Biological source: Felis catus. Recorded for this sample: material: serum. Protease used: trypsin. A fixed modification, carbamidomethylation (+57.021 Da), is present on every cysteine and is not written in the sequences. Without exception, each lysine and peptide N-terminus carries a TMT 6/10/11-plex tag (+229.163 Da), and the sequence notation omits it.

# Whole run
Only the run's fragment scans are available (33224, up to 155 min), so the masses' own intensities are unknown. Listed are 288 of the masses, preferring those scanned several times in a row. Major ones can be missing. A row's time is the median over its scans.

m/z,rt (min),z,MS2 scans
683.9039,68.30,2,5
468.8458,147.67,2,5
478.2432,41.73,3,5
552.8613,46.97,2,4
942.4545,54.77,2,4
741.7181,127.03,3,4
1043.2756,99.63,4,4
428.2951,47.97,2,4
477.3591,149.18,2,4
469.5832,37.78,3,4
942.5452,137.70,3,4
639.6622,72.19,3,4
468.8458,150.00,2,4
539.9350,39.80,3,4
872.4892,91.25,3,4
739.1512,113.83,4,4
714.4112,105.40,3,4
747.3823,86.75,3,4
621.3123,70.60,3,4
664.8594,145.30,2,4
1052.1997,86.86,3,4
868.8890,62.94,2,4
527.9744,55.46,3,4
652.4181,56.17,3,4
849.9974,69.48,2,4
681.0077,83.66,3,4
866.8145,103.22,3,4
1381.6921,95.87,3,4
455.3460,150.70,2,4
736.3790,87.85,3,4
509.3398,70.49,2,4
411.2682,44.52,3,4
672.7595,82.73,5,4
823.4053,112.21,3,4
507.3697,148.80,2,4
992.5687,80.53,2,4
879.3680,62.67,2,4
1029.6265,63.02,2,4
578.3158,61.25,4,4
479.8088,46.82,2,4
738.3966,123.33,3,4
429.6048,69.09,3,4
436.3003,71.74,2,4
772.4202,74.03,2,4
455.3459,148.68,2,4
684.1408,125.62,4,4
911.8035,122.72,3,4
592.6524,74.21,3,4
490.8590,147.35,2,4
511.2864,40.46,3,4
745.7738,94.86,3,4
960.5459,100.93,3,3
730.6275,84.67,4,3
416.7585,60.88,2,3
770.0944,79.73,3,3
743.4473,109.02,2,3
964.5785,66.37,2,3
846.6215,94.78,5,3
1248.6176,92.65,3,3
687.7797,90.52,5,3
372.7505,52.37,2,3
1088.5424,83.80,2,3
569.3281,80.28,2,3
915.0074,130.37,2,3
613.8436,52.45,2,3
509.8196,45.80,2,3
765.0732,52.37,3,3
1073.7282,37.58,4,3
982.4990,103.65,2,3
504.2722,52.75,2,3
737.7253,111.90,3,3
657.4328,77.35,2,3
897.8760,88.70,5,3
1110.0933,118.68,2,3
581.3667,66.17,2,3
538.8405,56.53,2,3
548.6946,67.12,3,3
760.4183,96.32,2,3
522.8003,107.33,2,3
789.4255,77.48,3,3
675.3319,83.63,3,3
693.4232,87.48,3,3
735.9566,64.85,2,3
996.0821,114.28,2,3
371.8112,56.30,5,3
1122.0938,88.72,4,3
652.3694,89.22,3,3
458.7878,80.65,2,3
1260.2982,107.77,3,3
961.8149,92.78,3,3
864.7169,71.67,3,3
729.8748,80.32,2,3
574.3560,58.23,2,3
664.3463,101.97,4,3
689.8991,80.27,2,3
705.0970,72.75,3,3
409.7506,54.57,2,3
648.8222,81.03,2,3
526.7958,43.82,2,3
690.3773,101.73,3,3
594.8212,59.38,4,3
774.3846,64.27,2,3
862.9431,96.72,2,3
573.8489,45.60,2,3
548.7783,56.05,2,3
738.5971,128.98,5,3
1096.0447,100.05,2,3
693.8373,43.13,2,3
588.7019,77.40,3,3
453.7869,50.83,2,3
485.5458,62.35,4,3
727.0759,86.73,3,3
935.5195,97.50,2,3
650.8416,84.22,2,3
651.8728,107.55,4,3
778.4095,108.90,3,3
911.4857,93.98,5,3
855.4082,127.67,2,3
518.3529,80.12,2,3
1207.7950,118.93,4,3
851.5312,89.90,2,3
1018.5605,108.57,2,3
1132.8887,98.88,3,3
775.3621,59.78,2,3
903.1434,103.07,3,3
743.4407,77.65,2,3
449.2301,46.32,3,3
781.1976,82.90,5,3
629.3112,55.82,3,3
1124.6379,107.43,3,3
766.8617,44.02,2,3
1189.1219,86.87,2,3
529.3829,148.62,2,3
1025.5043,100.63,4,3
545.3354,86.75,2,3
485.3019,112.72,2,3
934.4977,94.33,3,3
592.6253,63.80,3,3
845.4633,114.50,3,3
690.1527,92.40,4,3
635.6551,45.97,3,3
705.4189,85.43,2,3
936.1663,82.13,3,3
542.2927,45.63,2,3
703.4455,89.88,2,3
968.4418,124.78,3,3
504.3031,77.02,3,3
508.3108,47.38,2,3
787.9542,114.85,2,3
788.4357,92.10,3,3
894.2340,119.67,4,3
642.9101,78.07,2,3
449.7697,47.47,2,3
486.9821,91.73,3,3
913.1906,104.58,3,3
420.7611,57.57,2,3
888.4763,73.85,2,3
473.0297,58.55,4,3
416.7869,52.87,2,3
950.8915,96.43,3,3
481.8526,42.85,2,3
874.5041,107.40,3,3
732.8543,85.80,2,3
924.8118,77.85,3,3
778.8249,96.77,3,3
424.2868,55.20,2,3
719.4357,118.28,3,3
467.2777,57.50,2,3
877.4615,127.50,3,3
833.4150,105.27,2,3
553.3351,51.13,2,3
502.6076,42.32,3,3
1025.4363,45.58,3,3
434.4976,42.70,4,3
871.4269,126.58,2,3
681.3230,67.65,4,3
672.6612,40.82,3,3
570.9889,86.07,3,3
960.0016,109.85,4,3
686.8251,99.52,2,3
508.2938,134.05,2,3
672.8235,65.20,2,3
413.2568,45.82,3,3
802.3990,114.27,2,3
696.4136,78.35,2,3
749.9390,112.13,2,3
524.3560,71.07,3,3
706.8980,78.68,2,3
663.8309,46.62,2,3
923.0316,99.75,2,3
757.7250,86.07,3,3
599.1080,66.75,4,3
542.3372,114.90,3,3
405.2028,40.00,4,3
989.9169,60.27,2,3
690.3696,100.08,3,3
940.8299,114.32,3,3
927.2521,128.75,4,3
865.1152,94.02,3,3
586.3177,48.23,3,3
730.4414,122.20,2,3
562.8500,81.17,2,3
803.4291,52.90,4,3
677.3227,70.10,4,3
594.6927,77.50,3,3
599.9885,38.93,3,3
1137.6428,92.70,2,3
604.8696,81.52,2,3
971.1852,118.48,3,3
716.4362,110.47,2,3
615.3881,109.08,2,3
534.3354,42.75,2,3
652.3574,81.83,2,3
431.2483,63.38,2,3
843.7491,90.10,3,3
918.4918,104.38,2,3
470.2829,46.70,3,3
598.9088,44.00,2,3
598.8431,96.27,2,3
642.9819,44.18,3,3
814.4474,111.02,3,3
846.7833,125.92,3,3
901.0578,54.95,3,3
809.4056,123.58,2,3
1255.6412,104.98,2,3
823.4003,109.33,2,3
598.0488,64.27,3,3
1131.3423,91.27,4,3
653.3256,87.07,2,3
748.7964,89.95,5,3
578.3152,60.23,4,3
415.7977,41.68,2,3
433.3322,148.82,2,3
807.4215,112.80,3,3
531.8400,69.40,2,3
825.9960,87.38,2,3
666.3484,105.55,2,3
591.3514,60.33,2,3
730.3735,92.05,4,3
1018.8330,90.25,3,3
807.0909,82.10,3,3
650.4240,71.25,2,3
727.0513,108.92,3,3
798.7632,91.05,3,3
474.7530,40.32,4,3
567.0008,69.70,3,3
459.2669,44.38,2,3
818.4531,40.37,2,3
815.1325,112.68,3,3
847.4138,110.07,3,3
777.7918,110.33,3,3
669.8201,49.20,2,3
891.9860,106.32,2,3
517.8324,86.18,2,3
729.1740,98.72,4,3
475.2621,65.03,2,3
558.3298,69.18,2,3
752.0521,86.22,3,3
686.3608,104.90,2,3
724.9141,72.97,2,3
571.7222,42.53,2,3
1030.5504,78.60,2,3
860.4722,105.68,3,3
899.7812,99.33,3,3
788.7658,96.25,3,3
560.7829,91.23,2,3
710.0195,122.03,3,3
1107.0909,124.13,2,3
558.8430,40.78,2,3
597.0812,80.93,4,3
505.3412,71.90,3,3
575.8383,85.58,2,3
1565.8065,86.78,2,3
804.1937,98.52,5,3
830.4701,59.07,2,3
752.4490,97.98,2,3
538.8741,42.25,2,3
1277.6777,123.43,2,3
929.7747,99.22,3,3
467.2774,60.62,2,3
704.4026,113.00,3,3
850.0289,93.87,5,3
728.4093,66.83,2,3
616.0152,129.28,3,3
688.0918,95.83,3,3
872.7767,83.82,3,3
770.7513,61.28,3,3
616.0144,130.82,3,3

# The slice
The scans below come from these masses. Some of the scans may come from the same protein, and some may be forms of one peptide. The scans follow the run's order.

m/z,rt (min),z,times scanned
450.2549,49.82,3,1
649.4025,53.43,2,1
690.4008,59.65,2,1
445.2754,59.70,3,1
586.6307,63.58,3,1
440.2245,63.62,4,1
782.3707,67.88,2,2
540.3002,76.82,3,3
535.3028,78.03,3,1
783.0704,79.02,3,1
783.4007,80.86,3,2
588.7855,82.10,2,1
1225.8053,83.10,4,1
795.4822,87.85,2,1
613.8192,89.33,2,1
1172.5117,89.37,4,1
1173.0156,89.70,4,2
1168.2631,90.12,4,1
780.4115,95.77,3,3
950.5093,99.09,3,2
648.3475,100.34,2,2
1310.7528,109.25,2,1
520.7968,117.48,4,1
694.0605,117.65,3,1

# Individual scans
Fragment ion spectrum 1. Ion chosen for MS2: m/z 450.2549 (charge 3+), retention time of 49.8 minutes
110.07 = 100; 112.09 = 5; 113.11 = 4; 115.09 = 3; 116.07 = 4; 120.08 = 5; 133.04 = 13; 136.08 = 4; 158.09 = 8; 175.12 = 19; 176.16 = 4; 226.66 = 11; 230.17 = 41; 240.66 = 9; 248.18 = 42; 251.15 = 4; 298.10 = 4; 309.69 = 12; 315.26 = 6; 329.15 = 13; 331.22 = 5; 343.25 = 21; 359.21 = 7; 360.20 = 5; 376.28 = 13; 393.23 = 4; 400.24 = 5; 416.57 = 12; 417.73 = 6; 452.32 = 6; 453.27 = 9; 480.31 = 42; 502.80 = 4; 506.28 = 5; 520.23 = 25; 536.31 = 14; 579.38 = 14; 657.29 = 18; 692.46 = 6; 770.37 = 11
Best candidate: LHVLHCQGR (almost certain)
Ions assigned:
110.07  H immonium
480.31  b2
230.17  whole tag
520.23  y4
343.25  b1
175.12  y1
657.29  y5
579.38  b3
329.15  y5^2+
133.04  C(cam) immonium
770.37  y6
240.66  b2^2+
158.09  y1-17
452.32  a2
692.46  b4
315.26  a1
112.09  R-17 immonium
360.20  y3
298.10  int(HC)
251.15  int(LH)

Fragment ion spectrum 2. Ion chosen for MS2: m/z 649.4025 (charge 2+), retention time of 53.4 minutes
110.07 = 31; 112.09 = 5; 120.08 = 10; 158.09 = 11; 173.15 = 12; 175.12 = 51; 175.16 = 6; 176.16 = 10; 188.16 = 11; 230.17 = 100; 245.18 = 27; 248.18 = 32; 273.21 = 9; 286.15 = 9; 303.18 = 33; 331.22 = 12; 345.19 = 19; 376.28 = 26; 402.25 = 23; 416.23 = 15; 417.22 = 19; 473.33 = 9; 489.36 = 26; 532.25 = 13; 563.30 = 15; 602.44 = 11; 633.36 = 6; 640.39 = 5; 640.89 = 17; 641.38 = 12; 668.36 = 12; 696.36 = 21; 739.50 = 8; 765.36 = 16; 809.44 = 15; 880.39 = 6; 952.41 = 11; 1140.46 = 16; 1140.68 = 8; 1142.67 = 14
Best candidate: TNNHILK (almost certain)
Ions assigned:
230.17  whole tag
110.07  H immonium
376.28  y1
489.36  y2
696.36  b4
640.89  precursor-17^2+
809.44  b5
668.36  a4
331.22  b1
602.44  y3
739.50  y4
640.39  precursor-18^2+

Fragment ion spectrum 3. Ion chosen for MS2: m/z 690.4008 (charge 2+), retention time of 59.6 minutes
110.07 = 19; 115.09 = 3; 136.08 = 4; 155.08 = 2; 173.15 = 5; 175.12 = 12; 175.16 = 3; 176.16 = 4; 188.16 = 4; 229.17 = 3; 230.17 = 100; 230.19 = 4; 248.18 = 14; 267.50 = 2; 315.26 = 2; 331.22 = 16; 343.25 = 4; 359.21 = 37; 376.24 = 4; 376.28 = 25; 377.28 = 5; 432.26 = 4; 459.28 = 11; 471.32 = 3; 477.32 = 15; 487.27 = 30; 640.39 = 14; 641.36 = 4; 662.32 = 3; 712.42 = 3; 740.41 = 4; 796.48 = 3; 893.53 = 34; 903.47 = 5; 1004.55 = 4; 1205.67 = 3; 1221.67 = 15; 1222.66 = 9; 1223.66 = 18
Best candidate: EQPGVYTK (almost certain)
Ions assigned:
230.17  whole tag
359.21  b1
893.53  y6
487.27  b2
376.28  y1
331.22  a1
477.32  y2
640.39  y3
459.28  a2
903.47  b6
1004.55  y7-17
136.08  Y immonium
641.36  b4
740.41  b5
712.42  a5
796.48  y5
155.08  int(PG)

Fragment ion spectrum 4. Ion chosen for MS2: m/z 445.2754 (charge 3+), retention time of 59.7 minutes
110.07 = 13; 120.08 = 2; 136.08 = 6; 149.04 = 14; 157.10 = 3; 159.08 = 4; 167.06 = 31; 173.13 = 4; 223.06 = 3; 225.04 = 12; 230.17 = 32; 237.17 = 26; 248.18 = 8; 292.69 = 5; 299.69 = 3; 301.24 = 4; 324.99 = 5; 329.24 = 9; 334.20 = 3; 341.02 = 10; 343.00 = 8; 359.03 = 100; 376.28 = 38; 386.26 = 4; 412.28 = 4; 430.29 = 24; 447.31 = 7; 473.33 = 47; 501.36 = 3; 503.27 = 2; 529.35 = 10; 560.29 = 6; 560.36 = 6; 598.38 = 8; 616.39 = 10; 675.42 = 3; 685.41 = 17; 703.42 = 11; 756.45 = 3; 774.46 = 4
Best candidate: VTVSSASPK (almost certain)
Ions assigned:
473.33  y2
376.28  y1
230.17  whole tag
237.17  y2^2+
430.29  b2
685.41  b5-18
703.42  b5
529.35  b3
616.39  b4
329.24  b1
598.38  b4-18
560.36  y3
774.46  b6
301.24  a1
412.28  b2-18
159.08  int(SA)
675.42  a5
501.36  a3
756.45  b6-18

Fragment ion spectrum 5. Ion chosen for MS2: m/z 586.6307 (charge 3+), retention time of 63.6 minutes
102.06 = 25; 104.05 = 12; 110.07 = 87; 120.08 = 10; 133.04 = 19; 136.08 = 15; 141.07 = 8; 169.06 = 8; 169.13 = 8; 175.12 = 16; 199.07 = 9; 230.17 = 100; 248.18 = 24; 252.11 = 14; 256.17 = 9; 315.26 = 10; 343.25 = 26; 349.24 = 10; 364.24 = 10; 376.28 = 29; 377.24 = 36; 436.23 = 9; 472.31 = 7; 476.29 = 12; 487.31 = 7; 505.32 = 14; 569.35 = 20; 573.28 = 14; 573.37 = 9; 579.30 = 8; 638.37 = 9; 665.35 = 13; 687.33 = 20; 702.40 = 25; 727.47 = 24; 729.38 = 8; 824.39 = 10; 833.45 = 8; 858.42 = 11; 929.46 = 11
Best candidate: FPVEMTHNHNFR (almost certain)
Ions assigned:
230.17  whole tag
110.07  H immonium
377.24  b1
102.06  E immonium
702.40  b4
687.33  y5
175.12  y1
573.28  y4
104.05  M immonium
824.39  y6
120.08  F immonium
349.24  a1
573.37  b3
436.23  y3
833.45  b5

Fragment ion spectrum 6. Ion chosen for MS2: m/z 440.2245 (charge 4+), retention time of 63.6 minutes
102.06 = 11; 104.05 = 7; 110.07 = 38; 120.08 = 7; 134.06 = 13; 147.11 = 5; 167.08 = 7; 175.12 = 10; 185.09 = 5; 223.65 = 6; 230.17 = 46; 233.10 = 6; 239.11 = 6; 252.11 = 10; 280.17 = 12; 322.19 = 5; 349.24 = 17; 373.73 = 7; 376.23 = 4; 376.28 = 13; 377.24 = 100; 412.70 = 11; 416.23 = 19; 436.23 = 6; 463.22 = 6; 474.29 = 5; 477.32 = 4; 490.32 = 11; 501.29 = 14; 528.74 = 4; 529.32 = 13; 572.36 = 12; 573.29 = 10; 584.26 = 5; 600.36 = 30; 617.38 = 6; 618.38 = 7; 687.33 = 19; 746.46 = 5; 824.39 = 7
The same neutral mass as scan 5, in a different charge state and at about the same time. Shared peaks include that scan's b1, y1, y3, y4, y5 and y6.
Best candidate: FPVEMTHNHNFR (almost certain)
Ions assigned:
377.24  b1
230.17  whole tag
110.07  H immonium
687.33  y5
349.24  a1
412.70  y6^2+
102.06  E immonium
252.11  int(HN)
175.12  y1
573.29  y4
120.08  F immonium
104.05  M immonium
824.39  y6
239.11  int(TH)
233.10  int(MT)
436.23  y3
463.22  y7^2+
322.19  y2
584.26  y9-18^2+
474.29  b2
528.74  y8^2+

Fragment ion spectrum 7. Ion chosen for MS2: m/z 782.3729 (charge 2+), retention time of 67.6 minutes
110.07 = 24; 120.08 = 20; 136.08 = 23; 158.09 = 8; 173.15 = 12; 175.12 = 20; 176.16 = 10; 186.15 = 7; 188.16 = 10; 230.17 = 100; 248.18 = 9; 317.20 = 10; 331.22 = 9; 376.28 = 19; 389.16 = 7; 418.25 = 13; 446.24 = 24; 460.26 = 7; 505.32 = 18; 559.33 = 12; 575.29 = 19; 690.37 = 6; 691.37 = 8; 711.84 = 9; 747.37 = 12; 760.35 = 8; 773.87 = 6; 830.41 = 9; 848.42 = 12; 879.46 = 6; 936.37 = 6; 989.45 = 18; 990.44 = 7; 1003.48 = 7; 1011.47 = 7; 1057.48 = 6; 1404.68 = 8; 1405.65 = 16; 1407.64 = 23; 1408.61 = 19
Best candidate: TEDTATYFCAR (almost certain)
Ions assigned:
230.17  whole tag
136.08  Y immonium
120.08  F immonium
175.12  y1
575.29  b3
989.45  y8
848.42  b6
747.37  b5
830.41  b6-18
331.22  b1
158.09  y1-17
389.16  y3-17
460.26  b2
1011.47  b7

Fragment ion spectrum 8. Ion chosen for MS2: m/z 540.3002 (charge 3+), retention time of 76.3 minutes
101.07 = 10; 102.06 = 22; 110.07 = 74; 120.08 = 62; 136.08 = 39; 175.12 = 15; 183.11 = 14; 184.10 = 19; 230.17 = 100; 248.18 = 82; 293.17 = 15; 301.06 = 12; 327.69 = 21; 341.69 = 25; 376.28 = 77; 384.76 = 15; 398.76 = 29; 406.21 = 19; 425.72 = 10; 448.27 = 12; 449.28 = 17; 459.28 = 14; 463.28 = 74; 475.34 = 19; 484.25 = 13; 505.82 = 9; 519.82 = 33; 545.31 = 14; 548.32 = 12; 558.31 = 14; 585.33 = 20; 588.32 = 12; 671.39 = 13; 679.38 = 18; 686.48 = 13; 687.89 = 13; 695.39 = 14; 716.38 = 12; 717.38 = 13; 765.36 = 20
Best candidate: LSRSLDEEAGRR with an M+1 precursor (more likely than not)
Ions assigned:
230.17  whole tag
102.06  E immonium
175.12  y1
459.28  y4
717.38  y6
588.32  y5

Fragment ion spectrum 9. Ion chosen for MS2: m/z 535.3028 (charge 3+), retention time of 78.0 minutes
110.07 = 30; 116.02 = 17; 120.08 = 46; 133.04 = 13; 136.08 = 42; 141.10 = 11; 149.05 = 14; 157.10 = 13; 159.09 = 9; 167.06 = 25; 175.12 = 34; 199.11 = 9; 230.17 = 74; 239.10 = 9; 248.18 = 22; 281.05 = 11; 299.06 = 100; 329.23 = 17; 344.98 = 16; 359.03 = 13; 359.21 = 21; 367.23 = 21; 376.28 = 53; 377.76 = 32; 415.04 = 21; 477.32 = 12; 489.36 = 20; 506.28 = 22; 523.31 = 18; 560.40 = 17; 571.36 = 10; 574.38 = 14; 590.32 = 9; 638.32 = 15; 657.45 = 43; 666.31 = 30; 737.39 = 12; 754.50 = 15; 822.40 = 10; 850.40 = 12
Best candidate: EFCPSPPALK (almost certain)
Ions assigned:
230.17  whole tag
376.28  y1
120.08  F immonium
657.45  y4
377.76  y5^2+
666.31  b3
506.28  b2
359.21  b1
489.36  y2
560.40  y3
329.23  y4^2+
638.32  a3
754.50  y5
133.04  C(cam) immonium
850.40  b5
822.40  a5

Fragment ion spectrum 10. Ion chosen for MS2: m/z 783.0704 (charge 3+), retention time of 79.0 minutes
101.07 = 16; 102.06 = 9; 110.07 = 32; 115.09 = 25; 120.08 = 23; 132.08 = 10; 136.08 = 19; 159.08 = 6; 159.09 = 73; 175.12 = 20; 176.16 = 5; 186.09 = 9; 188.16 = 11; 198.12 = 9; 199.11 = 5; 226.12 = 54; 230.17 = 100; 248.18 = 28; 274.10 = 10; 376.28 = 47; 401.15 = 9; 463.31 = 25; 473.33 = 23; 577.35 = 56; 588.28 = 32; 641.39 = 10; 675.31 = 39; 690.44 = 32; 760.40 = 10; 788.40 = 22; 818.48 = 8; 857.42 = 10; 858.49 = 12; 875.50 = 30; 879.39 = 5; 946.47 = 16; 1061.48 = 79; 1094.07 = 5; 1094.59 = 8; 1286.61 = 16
Best candidate: GGEDSISADPQWGQLNSK (almost certain)
Ions assigned:
230.17  whole tag
1061.48  b9
159.09  W immonium
577.35  y3
226.12  int(PQ)
376.28  y1
675.31  b5
690.44  y4
588.28  b4
875.50  y6
463.31  y2
788.40  b6
101.07  Q immonium
1286.61  b11
946.47  b8
858.49  y6-17
274.10  int(SAD)
760.40  a6
857.42  b7-18
102.06  E immonium
198.12  int(PQ-28)
186.09  int(GQ)
818.48  y5
159.08  int(SA)

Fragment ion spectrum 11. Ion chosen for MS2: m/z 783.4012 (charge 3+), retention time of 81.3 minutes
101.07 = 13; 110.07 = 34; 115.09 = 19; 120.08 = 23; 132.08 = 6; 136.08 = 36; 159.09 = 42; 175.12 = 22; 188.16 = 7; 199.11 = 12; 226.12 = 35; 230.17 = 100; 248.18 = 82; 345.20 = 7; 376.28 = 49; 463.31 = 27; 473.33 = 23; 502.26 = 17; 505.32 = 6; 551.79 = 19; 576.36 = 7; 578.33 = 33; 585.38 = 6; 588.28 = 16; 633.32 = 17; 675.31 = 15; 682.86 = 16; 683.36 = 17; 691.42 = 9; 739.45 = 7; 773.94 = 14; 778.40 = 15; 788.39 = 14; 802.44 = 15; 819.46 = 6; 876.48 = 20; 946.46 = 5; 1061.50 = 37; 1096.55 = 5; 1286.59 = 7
Compared with scan 10, the neutral mass is about 0.99 Da heavier. Recurring here: scan 10's b4, b5, b6, b8, b9, b11, y1 and y2. Shifted by that mass: that scan's y3 to 578.33, y4 to 691.42, y5 to 819.46.
Best candidate: GGEDSISADPQWGQLN[+0.9840]SK (almost certain)
Ions assigned:
230.17  whole tag
376.28  y1
159.09  W immonium
1061.50  b9
578.33  y3
463.31  y2
588.28  b4
802.44  y5-17
675.31  b5
788.39  b6
101.07  Q immonium
691.42  y4
1286.59  b11
819.46  y5
946.46  b8

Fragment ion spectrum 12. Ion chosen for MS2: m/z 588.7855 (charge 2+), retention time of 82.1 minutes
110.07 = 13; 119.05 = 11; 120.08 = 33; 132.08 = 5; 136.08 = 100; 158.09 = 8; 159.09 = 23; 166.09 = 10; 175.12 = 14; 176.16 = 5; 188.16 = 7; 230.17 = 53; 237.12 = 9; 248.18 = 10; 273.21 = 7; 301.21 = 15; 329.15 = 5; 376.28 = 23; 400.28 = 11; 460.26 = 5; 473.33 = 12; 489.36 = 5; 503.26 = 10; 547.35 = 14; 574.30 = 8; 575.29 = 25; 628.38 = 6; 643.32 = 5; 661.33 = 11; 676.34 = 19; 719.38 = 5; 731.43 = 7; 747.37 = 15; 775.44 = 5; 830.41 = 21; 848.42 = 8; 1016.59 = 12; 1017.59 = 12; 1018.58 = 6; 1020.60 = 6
Compared with scan 7, the neutral mass is about 387.17 Da lighter. Recurring here: that scan's b2, b3, b5 and b6.
Best candidate: TEDTATYF (almost certain)
Ions assigned:
136.08  Y immonium
230.17  whole tag
120.08  F immonium
575.29  b3
830.41  b6-18
676.34  b4
747.37  b5
166.09  y1
848.42  b6
460.26  b2
329.15  y2
719.38  a5

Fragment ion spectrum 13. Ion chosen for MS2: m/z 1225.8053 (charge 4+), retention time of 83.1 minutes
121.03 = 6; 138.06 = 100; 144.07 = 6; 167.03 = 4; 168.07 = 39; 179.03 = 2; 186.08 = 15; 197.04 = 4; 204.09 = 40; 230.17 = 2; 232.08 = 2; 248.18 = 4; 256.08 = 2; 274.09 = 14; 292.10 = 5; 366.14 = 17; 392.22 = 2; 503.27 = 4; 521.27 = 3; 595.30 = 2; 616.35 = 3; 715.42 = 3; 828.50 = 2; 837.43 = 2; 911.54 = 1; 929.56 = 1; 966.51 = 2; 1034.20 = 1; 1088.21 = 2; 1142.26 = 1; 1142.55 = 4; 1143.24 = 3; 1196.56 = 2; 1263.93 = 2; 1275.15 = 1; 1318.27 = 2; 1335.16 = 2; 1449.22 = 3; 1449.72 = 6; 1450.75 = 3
Best candidate: unknown

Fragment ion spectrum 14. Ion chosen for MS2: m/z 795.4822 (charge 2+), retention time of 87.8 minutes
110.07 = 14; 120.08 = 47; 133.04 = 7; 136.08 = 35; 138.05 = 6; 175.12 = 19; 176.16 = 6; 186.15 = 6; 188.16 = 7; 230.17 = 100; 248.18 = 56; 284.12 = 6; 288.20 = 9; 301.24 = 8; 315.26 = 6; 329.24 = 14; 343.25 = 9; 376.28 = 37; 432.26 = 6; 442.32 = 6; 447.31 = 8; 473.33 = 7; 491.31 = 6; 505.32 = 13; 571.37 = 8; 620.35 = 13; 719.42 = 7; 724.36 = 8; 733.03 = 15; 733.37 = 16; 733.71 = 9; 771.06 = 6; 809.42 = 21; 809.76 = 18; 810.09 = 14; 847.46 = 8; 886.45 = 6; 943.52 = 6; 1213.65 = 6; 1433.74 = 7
Best candidate: VLETAAESLAK (highly likely)
Ions assigned:
230.17  whole tag
376.28  y1
329.24  b1
447.31  y2
571.37  b3
301.24  a1
442.32  b2
943.52  b7

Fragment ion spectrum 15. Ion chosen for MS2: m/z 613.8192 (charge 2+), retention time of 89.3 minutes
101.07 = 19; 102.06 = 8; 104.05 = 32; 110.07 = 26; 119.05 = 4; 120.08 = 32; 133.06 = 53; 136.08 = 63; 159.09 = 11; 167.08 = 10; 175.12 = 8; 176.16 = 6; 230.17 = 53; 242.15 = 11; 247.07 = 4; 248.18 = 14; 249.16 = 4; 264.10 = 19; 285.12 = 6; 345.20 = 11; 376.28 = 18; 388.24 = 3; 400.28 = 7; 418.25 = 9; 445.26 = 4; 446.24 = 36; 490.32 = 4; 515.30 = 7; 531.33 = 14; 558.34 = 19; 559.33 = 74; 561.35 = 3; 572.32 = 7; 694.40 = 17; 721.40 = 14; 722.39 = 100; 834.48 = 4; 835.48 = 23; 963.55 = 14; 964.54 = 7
Best candidate: NTLYLEMN (almost certain)
Ions assigned:
136.08  Y immonium
230.17  whole tag
133.06  y1
104.05  M immonium
558.34  b3
264.10  y2
721.40  b4
963.55  b6
102.06  E immonium
445.26  b2
247.07  y2-17
834.48  b5

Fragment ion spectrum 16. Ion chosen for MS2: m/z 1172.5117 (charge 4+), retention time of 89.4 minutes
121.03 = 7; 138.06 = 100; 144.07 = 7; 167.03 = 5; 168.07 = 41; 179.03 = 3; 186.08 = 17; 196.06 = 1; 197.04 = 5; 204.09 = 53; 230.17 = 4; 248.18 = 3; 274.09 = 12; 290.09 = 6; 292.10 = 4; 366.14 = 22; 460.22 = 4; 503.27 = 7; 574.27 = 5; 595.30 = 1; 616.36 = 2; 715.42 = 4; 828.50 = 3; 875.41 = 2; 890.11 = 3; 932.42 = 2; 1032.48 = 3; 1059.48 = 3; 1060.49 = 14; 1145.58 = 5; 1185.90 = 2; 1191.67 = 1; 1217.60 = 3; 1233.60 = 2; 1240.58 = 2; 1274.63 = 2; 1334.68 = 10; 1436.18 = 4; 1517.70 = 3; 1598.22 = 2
Best candidate: SADLVLTYVGPQHVGNYSCR carrying about 2222 Da of N-glycan of unsettled composition (highly likely)
Ions assigned:
138.06  HexNAc fragment oxonium
204.09  HexNAc oxonium
168.07  HexNAc-2H2O oxonium
366.14  HexHexNAc oxonium
186.08  HexNAc-H2O oxonium
274.09  NeuAc-H2O oxonium
1334.68  Y1^2+
144.07  HexNAc fragment oxonium
503.27  b3
292.10  NeuAc oxonium
230.17  whole tag
715.42  b5
1436.18  Y2^2+
828.50  b6
890.11  Y1^3+
616.36  b4
1191.67  b9

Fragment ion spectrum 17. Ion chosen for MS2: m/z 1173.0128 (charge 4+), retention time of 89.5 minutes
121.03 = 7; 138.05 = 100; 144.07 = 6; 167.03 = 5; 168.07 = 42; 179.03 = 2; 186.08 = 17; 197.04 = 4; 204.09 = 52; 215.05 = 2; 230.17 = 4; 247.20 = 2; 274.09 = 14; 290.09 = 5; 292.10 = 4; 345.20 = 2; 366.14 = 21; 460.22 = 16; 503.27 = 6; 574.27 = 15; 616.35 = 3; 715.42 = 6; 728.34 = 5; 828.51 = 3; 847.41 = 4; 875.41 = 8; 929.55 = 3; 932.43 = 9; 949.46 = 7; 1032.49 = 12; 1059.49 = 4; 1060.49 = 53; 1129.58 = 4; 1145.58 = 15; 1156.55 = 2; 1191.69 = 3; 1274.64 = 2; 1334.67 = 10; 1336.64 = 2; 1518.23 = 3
Best candidate: no reliable match

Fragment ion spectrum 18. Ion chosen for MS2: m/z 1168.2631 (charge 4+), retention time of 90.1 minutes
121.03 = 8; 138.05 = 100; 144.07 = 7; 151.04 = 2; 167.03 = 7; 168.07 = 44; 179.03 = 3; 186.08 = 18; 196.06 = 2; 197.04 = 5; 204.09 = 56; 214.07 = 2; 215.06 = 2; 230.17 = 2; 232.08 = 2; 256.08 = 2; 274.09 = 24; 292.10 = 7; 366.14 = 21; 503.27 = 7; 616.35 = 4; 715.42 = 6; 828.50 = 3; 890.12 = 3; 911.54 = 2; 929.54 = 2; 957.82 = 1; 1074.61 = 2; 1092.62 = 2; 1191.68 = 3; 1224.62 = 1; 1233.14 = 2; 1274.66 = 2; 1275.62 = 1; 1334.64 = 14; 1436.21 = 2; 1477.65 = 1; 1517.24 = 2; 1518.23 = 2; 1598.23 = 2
Best candidate: SADLVLTYVGPQHVGN[+2204.7724]YSCR (highly likely)
Ions assigned:
138.05  HexNAc fragment oxonium
204.09  HexNAc oxonium
168.07  HexNAc-2H2O oxonium
274.09  NeuAc-H2O oxonium
366.14  HexHexNAc oxonium
186.08  HexNAc-H2O oxonium
292.10  NeuAc oxonium
503.27  b3
144.07  HexNAc fragment oxonium
715.42  b5
616.35  b4
828.50  b6
1191.68  b9
890.12  Y1^3+
1436.21  Y2^2+
929.54  b7
1233.14  Y0^2+
1074.61  b8-18
1517.24  Y3^2+
230.17  whole tag
911.54  b7-18
1092.62  b8
957.82  Y2^3+

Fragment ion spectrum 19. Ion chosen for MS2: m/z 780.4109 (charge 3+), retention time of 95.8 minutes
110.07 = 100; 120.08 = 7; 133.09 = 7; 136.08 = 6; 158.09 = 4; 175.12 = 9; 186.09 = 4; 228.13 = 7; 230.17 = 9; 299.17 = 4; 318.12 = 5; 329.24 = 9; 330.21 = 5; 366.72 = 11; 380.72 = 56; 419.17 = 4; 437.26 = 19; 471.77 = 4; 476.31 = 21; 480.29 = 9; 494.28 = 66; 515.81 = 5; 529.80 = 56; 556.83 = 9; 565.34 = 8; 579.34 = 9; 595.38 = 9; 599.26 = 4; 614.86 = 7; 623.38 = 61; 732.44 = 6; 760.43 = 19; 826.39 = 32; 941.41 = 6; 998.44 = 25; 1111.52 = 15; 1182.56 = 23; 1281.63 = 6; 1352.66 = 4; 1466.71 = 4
Best candidate: VFFHLNAVALGDGGLYTCR (almost certain)
Ions assigned:
110.07  H immonium
494.28  b6^2+
623.38  b3
380.72  b4^2+
529.80  b7^2+
826.39  y7
998.44  y9
1182.56  y11
476.31  b2
760.43  b4
437.26  b5^2+
1111.52  y10
175.12  y1
579.34  b8^2+
329.24  b1
595.38  a3
230.17  whole tag
614.86  b9^2+
228.13  int(LN)
120.08  F immonium
1281.63  y12
941.41  y8
136.08  Y immonium
732.44  a4
318.12  y2-17
299.17  int(LNA)
419.17  y3-17
158.09  y1-17
1466.71  y14
186.09  int(NA)
1352.66  y13
599.26  y4

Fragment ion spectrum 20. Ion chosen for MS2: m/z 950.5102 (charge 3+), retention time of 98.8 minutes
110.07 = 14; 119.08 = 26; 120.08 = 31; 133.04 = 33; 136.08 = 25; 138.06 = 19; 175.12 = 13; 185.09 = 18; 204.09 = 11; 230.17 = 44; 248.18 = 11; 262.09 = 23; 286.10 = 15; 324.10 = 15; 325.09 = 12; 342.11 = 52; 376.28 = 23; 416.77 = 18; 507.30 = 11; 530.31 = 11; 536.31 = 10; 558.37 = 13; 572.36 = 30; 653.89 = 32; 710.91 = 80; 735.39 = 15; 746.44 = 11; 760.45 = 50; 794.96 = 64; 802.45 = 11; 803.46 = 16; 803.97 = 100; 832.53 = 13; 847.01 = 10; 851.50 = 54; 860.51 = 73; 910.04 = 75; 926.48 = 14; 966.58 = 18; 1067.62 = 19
Best candidate: STGKPTLYNVSLVLSDTATTCY (almost certain)
Ions assigned:
803.97  b11^2+
710.91  b9^2+
910.04  b13^2+
860.51  b12^2+
794.96  b11-18^2+
851.50  b12-18^2+
342.11  y2
760.45  b10^2+
230.17  whole tag
133.04  C(cam) immonium
653.89  b8^2+
572.36  b7^2+
136.08  Y immonium
262.09  int(TC)
1067.62  b16^2+
416.77  b4^2+
966.58  b14^2+
324.10  y2-18
832.53  b4

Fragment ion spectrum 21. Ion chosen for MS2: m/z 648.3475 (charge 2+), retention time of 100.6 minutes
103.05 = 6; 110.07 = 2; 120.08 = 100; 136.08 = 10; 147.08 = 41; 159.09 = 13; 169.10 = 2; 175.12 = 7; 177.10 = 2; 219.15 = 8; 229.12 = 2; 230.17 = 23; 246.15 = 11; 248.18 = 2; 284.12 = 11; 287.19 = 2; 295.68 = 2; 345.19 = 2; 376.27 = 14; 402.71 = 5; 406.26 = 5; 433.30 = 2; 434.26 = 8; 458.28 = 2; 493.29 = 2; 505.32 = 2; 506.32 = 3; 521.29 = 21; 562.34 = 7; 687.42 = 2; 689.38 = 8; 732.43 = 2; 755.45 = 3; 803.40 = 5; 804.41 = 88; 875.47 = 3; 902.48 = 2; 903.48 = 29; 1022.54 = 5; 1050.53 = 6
Best candidate: GFSPADVFVQ (almost certain)
Ions assigned:
120.08  F immonium
804.41  b6
147.08  y1
903.48  b7
230.17  whole tag
521.29  b3
284.12  int(PAD)
246.15  y2
689.38  b5
434.26  b2
406.26  a2
169.10  int(PA)
493.29  a3
287.19  b1
229.12  y2-17

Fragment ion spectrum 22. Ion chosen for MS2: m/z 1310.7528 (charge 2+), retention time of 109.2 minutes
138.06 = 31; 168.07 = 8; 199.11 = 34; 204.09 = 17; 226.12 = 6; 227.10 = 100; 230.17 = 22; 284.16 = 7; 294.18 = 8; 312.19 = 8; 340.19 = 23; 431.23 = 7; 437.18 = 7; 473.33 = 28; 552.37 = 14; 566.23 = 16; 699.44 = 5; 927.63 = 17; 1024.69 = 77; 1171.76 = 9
Best candidate: no peptide assigned

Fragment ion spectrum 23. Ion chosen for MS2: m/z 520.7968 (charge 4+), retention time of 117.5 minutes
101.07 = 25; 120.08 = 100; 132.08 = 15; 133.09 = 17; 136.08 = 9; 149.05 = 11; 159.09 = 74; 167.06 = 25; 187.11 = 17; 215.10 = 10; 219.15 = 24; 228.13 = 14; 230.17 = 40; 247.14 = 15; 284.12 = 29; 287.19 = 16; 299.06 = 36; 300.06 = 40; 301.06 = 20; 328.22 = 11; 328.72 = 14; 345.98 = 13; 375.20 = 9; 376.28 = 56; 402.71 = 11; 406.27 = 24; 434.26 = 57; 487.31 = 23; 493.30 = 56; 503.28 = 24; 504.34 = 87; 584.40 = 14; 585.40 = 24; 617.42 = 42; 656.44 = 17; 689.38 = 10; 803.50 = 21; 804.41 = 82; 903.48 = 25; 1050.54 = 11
Relative to scan 21, the neutral mass is about 784.48 Da heavier. The peaks in common include that scan's b1, b2, b5, b6 and b7.
Best candidate: GFSPADVFVQWLQK (almost certain)
Ions assigned:
120.08  F immonium
504.34  y2
804.41  b6
159.09  W immonium
434.26  b2
493.30  a3
376.28  y1
617.42  y3
230.17  whole tag
284.12  int(PAD)
101.07  Q immonium
903.48  b7
219.15  int(VF-28)
406.27  a2
503.28  b3-18
487.31  y2-17
803.50  y4
187.11  int(DV-28)
287.19  b1
247.14  int(VF)
228.13  int(VQ)
1050.54  b8
689.38  b5
215.10  int(DV)
375.20  int(FVQ)

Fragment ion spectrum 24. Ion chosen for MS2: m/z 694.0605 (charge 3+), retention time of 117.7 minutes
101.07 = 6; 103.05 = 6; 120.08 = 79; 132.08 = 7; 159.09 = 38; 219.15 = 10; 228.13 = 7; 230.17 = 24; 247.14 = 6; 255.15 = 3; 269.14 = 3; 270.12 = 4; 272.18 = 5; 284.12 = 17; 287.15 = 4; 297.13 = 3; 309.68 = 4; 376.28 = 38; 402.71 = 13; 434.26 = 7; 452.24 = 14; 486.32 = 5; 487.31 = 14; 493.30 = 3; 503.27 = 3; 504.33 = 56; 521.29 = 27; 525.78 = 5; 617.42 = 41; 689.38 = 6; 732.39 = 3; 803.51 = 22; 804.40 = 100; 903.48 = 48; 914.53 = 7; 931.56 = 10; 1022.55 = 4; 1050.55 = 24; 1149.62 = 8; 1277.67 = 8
The same neutral mass as scan 23, in a different charge state and at about the same time. The peaks in common include that scan's b2, b5, b6, b7, b8, y1, y2 and y3.
Best candidate: GFSPADVFVQWLQK (almost certain)
Ions assigned:
804.40  b6
120.08  F immonium
504.33  y2
903.48  b7
617.42  y3
376.28  y1
159.09  W immonium
521.29  b3
1050.55  b8
230.17  whole tag
284.12  int(PAD)
487.31  y2-17
219.15  int(VF-28)
931.56  y5
1149.62  b9
1277.67  b10
914.53  y5-17
228.13  int(VQ)
434.26  b2
689.38  b5
101.07  Q immonium
247.14  int(VF)
486.32  y2-18
1022.55  a8
493.30  a3

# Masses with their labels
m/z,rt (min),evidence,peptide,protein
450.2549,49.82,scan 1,LHVLHCQGR,Complement component C7 (A0ABI7YWA4)
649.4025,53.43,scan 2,TNNHILK,SERPIND1
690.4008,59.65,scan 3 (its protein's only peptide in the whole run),EQPGVYTK,KLKB1 (rests on one peptide)
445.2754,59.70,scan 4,VTVSSASPK,IgH variable region (A0A291NGU8)
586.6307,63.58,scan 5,FPVEMTHNHNFR,SERPIND1
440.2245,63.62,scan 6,FPVEMTHNHNFR,SERPIND1
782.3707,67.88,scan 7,TEDTATYFCAR,IgH variable region (A0A291NGU8)
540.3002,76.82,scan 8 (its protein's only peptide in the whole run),LSRSLDEEAGRR with an M+1 precursor (uncertain),"EVPL, if the peptide is right (rests on one peptide)"
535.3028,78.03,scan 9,EFCPSPPALK,Complement component C7 (A0ABI7YWA4)
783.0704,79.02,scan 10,GGEDSISADPQWGQLNSK,SERPIND1
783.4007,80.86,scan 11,GGEDSISADPQWGQLN[+0.9840]SK,SERPIND1
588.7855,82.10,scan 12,TEDTATYF,IgH variable region (A0A291NGU8)
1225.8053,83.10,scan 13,unlabelled,-
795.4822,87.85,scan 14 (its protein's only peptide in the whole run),VLETAAESLAK,FETUB (rests on one peptide)
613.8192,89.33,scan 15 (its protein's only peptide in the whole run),NTLYLEMN,IgH variable region (A0A291NGW7) (rests on one peptide)
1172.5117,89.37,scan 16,"SADLVLTYVGPQHVGNYSCR, glycosylated (about 2222 Da of glycan, composition uncertain)",A1BG
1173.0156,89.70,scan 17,unlabelled,-
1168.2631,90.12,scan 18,SADLVLTYVGPQHVGN[+2204.7724]YSCR,A1BG
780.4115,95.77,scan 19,VFFHLNAVALGDGGLYTCR,A1BG
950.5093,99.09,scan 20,STGKPTLYNVSLVLSDTATTCY,Ig-like domain-containing protein (A0ABI7X151)
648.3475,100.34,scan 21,GFSPADVFVQ,Ig-like domain-containing protein (A0ABI7X151)
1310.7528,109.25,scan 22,unlabelled,-
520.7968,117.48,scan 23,GFSPADVFVQWLQK,Ig-like domain-containing protein (A0ABI7X151)
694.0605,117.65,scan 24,GFSPADVFVQWLQK,Ig-like domain-containing protein (A0ABI7X151)

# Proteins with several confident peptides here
- Scans 1 and 9: 2 peptides of Complement component C7 (C7, A0ABI7YWA4). These scans cover residues 619-628 and 795-803 of its 893 residues.
- Scans 2, 5, 6, 10 and 11: 3 peptides of Serpin domain-containing protein (SERPIND1, A0ABI8AET7). These scans cover residues 30-47, 259-265 and 300-311 of its 496 residues.
- Scans 4, 7 and 12: 3 peptides of IgH variable region (A0A291NGU8). These scans cover residues 107-117 and 131-139 of its 164 residues.
- Scans 16, 18 and 19: 2 peptides of Ig-like domain-containing protein (A1BG, A0ABI8APP3). These scans cover residues 266-284 and 460-479 of its 503 residues.
- Scans 20, 21, 23 and 24: 3 peptides of Ig-like domain-containing protein (A0ABI7X151). These scans cover residues 17-30 and 94-115 of its 115 residues.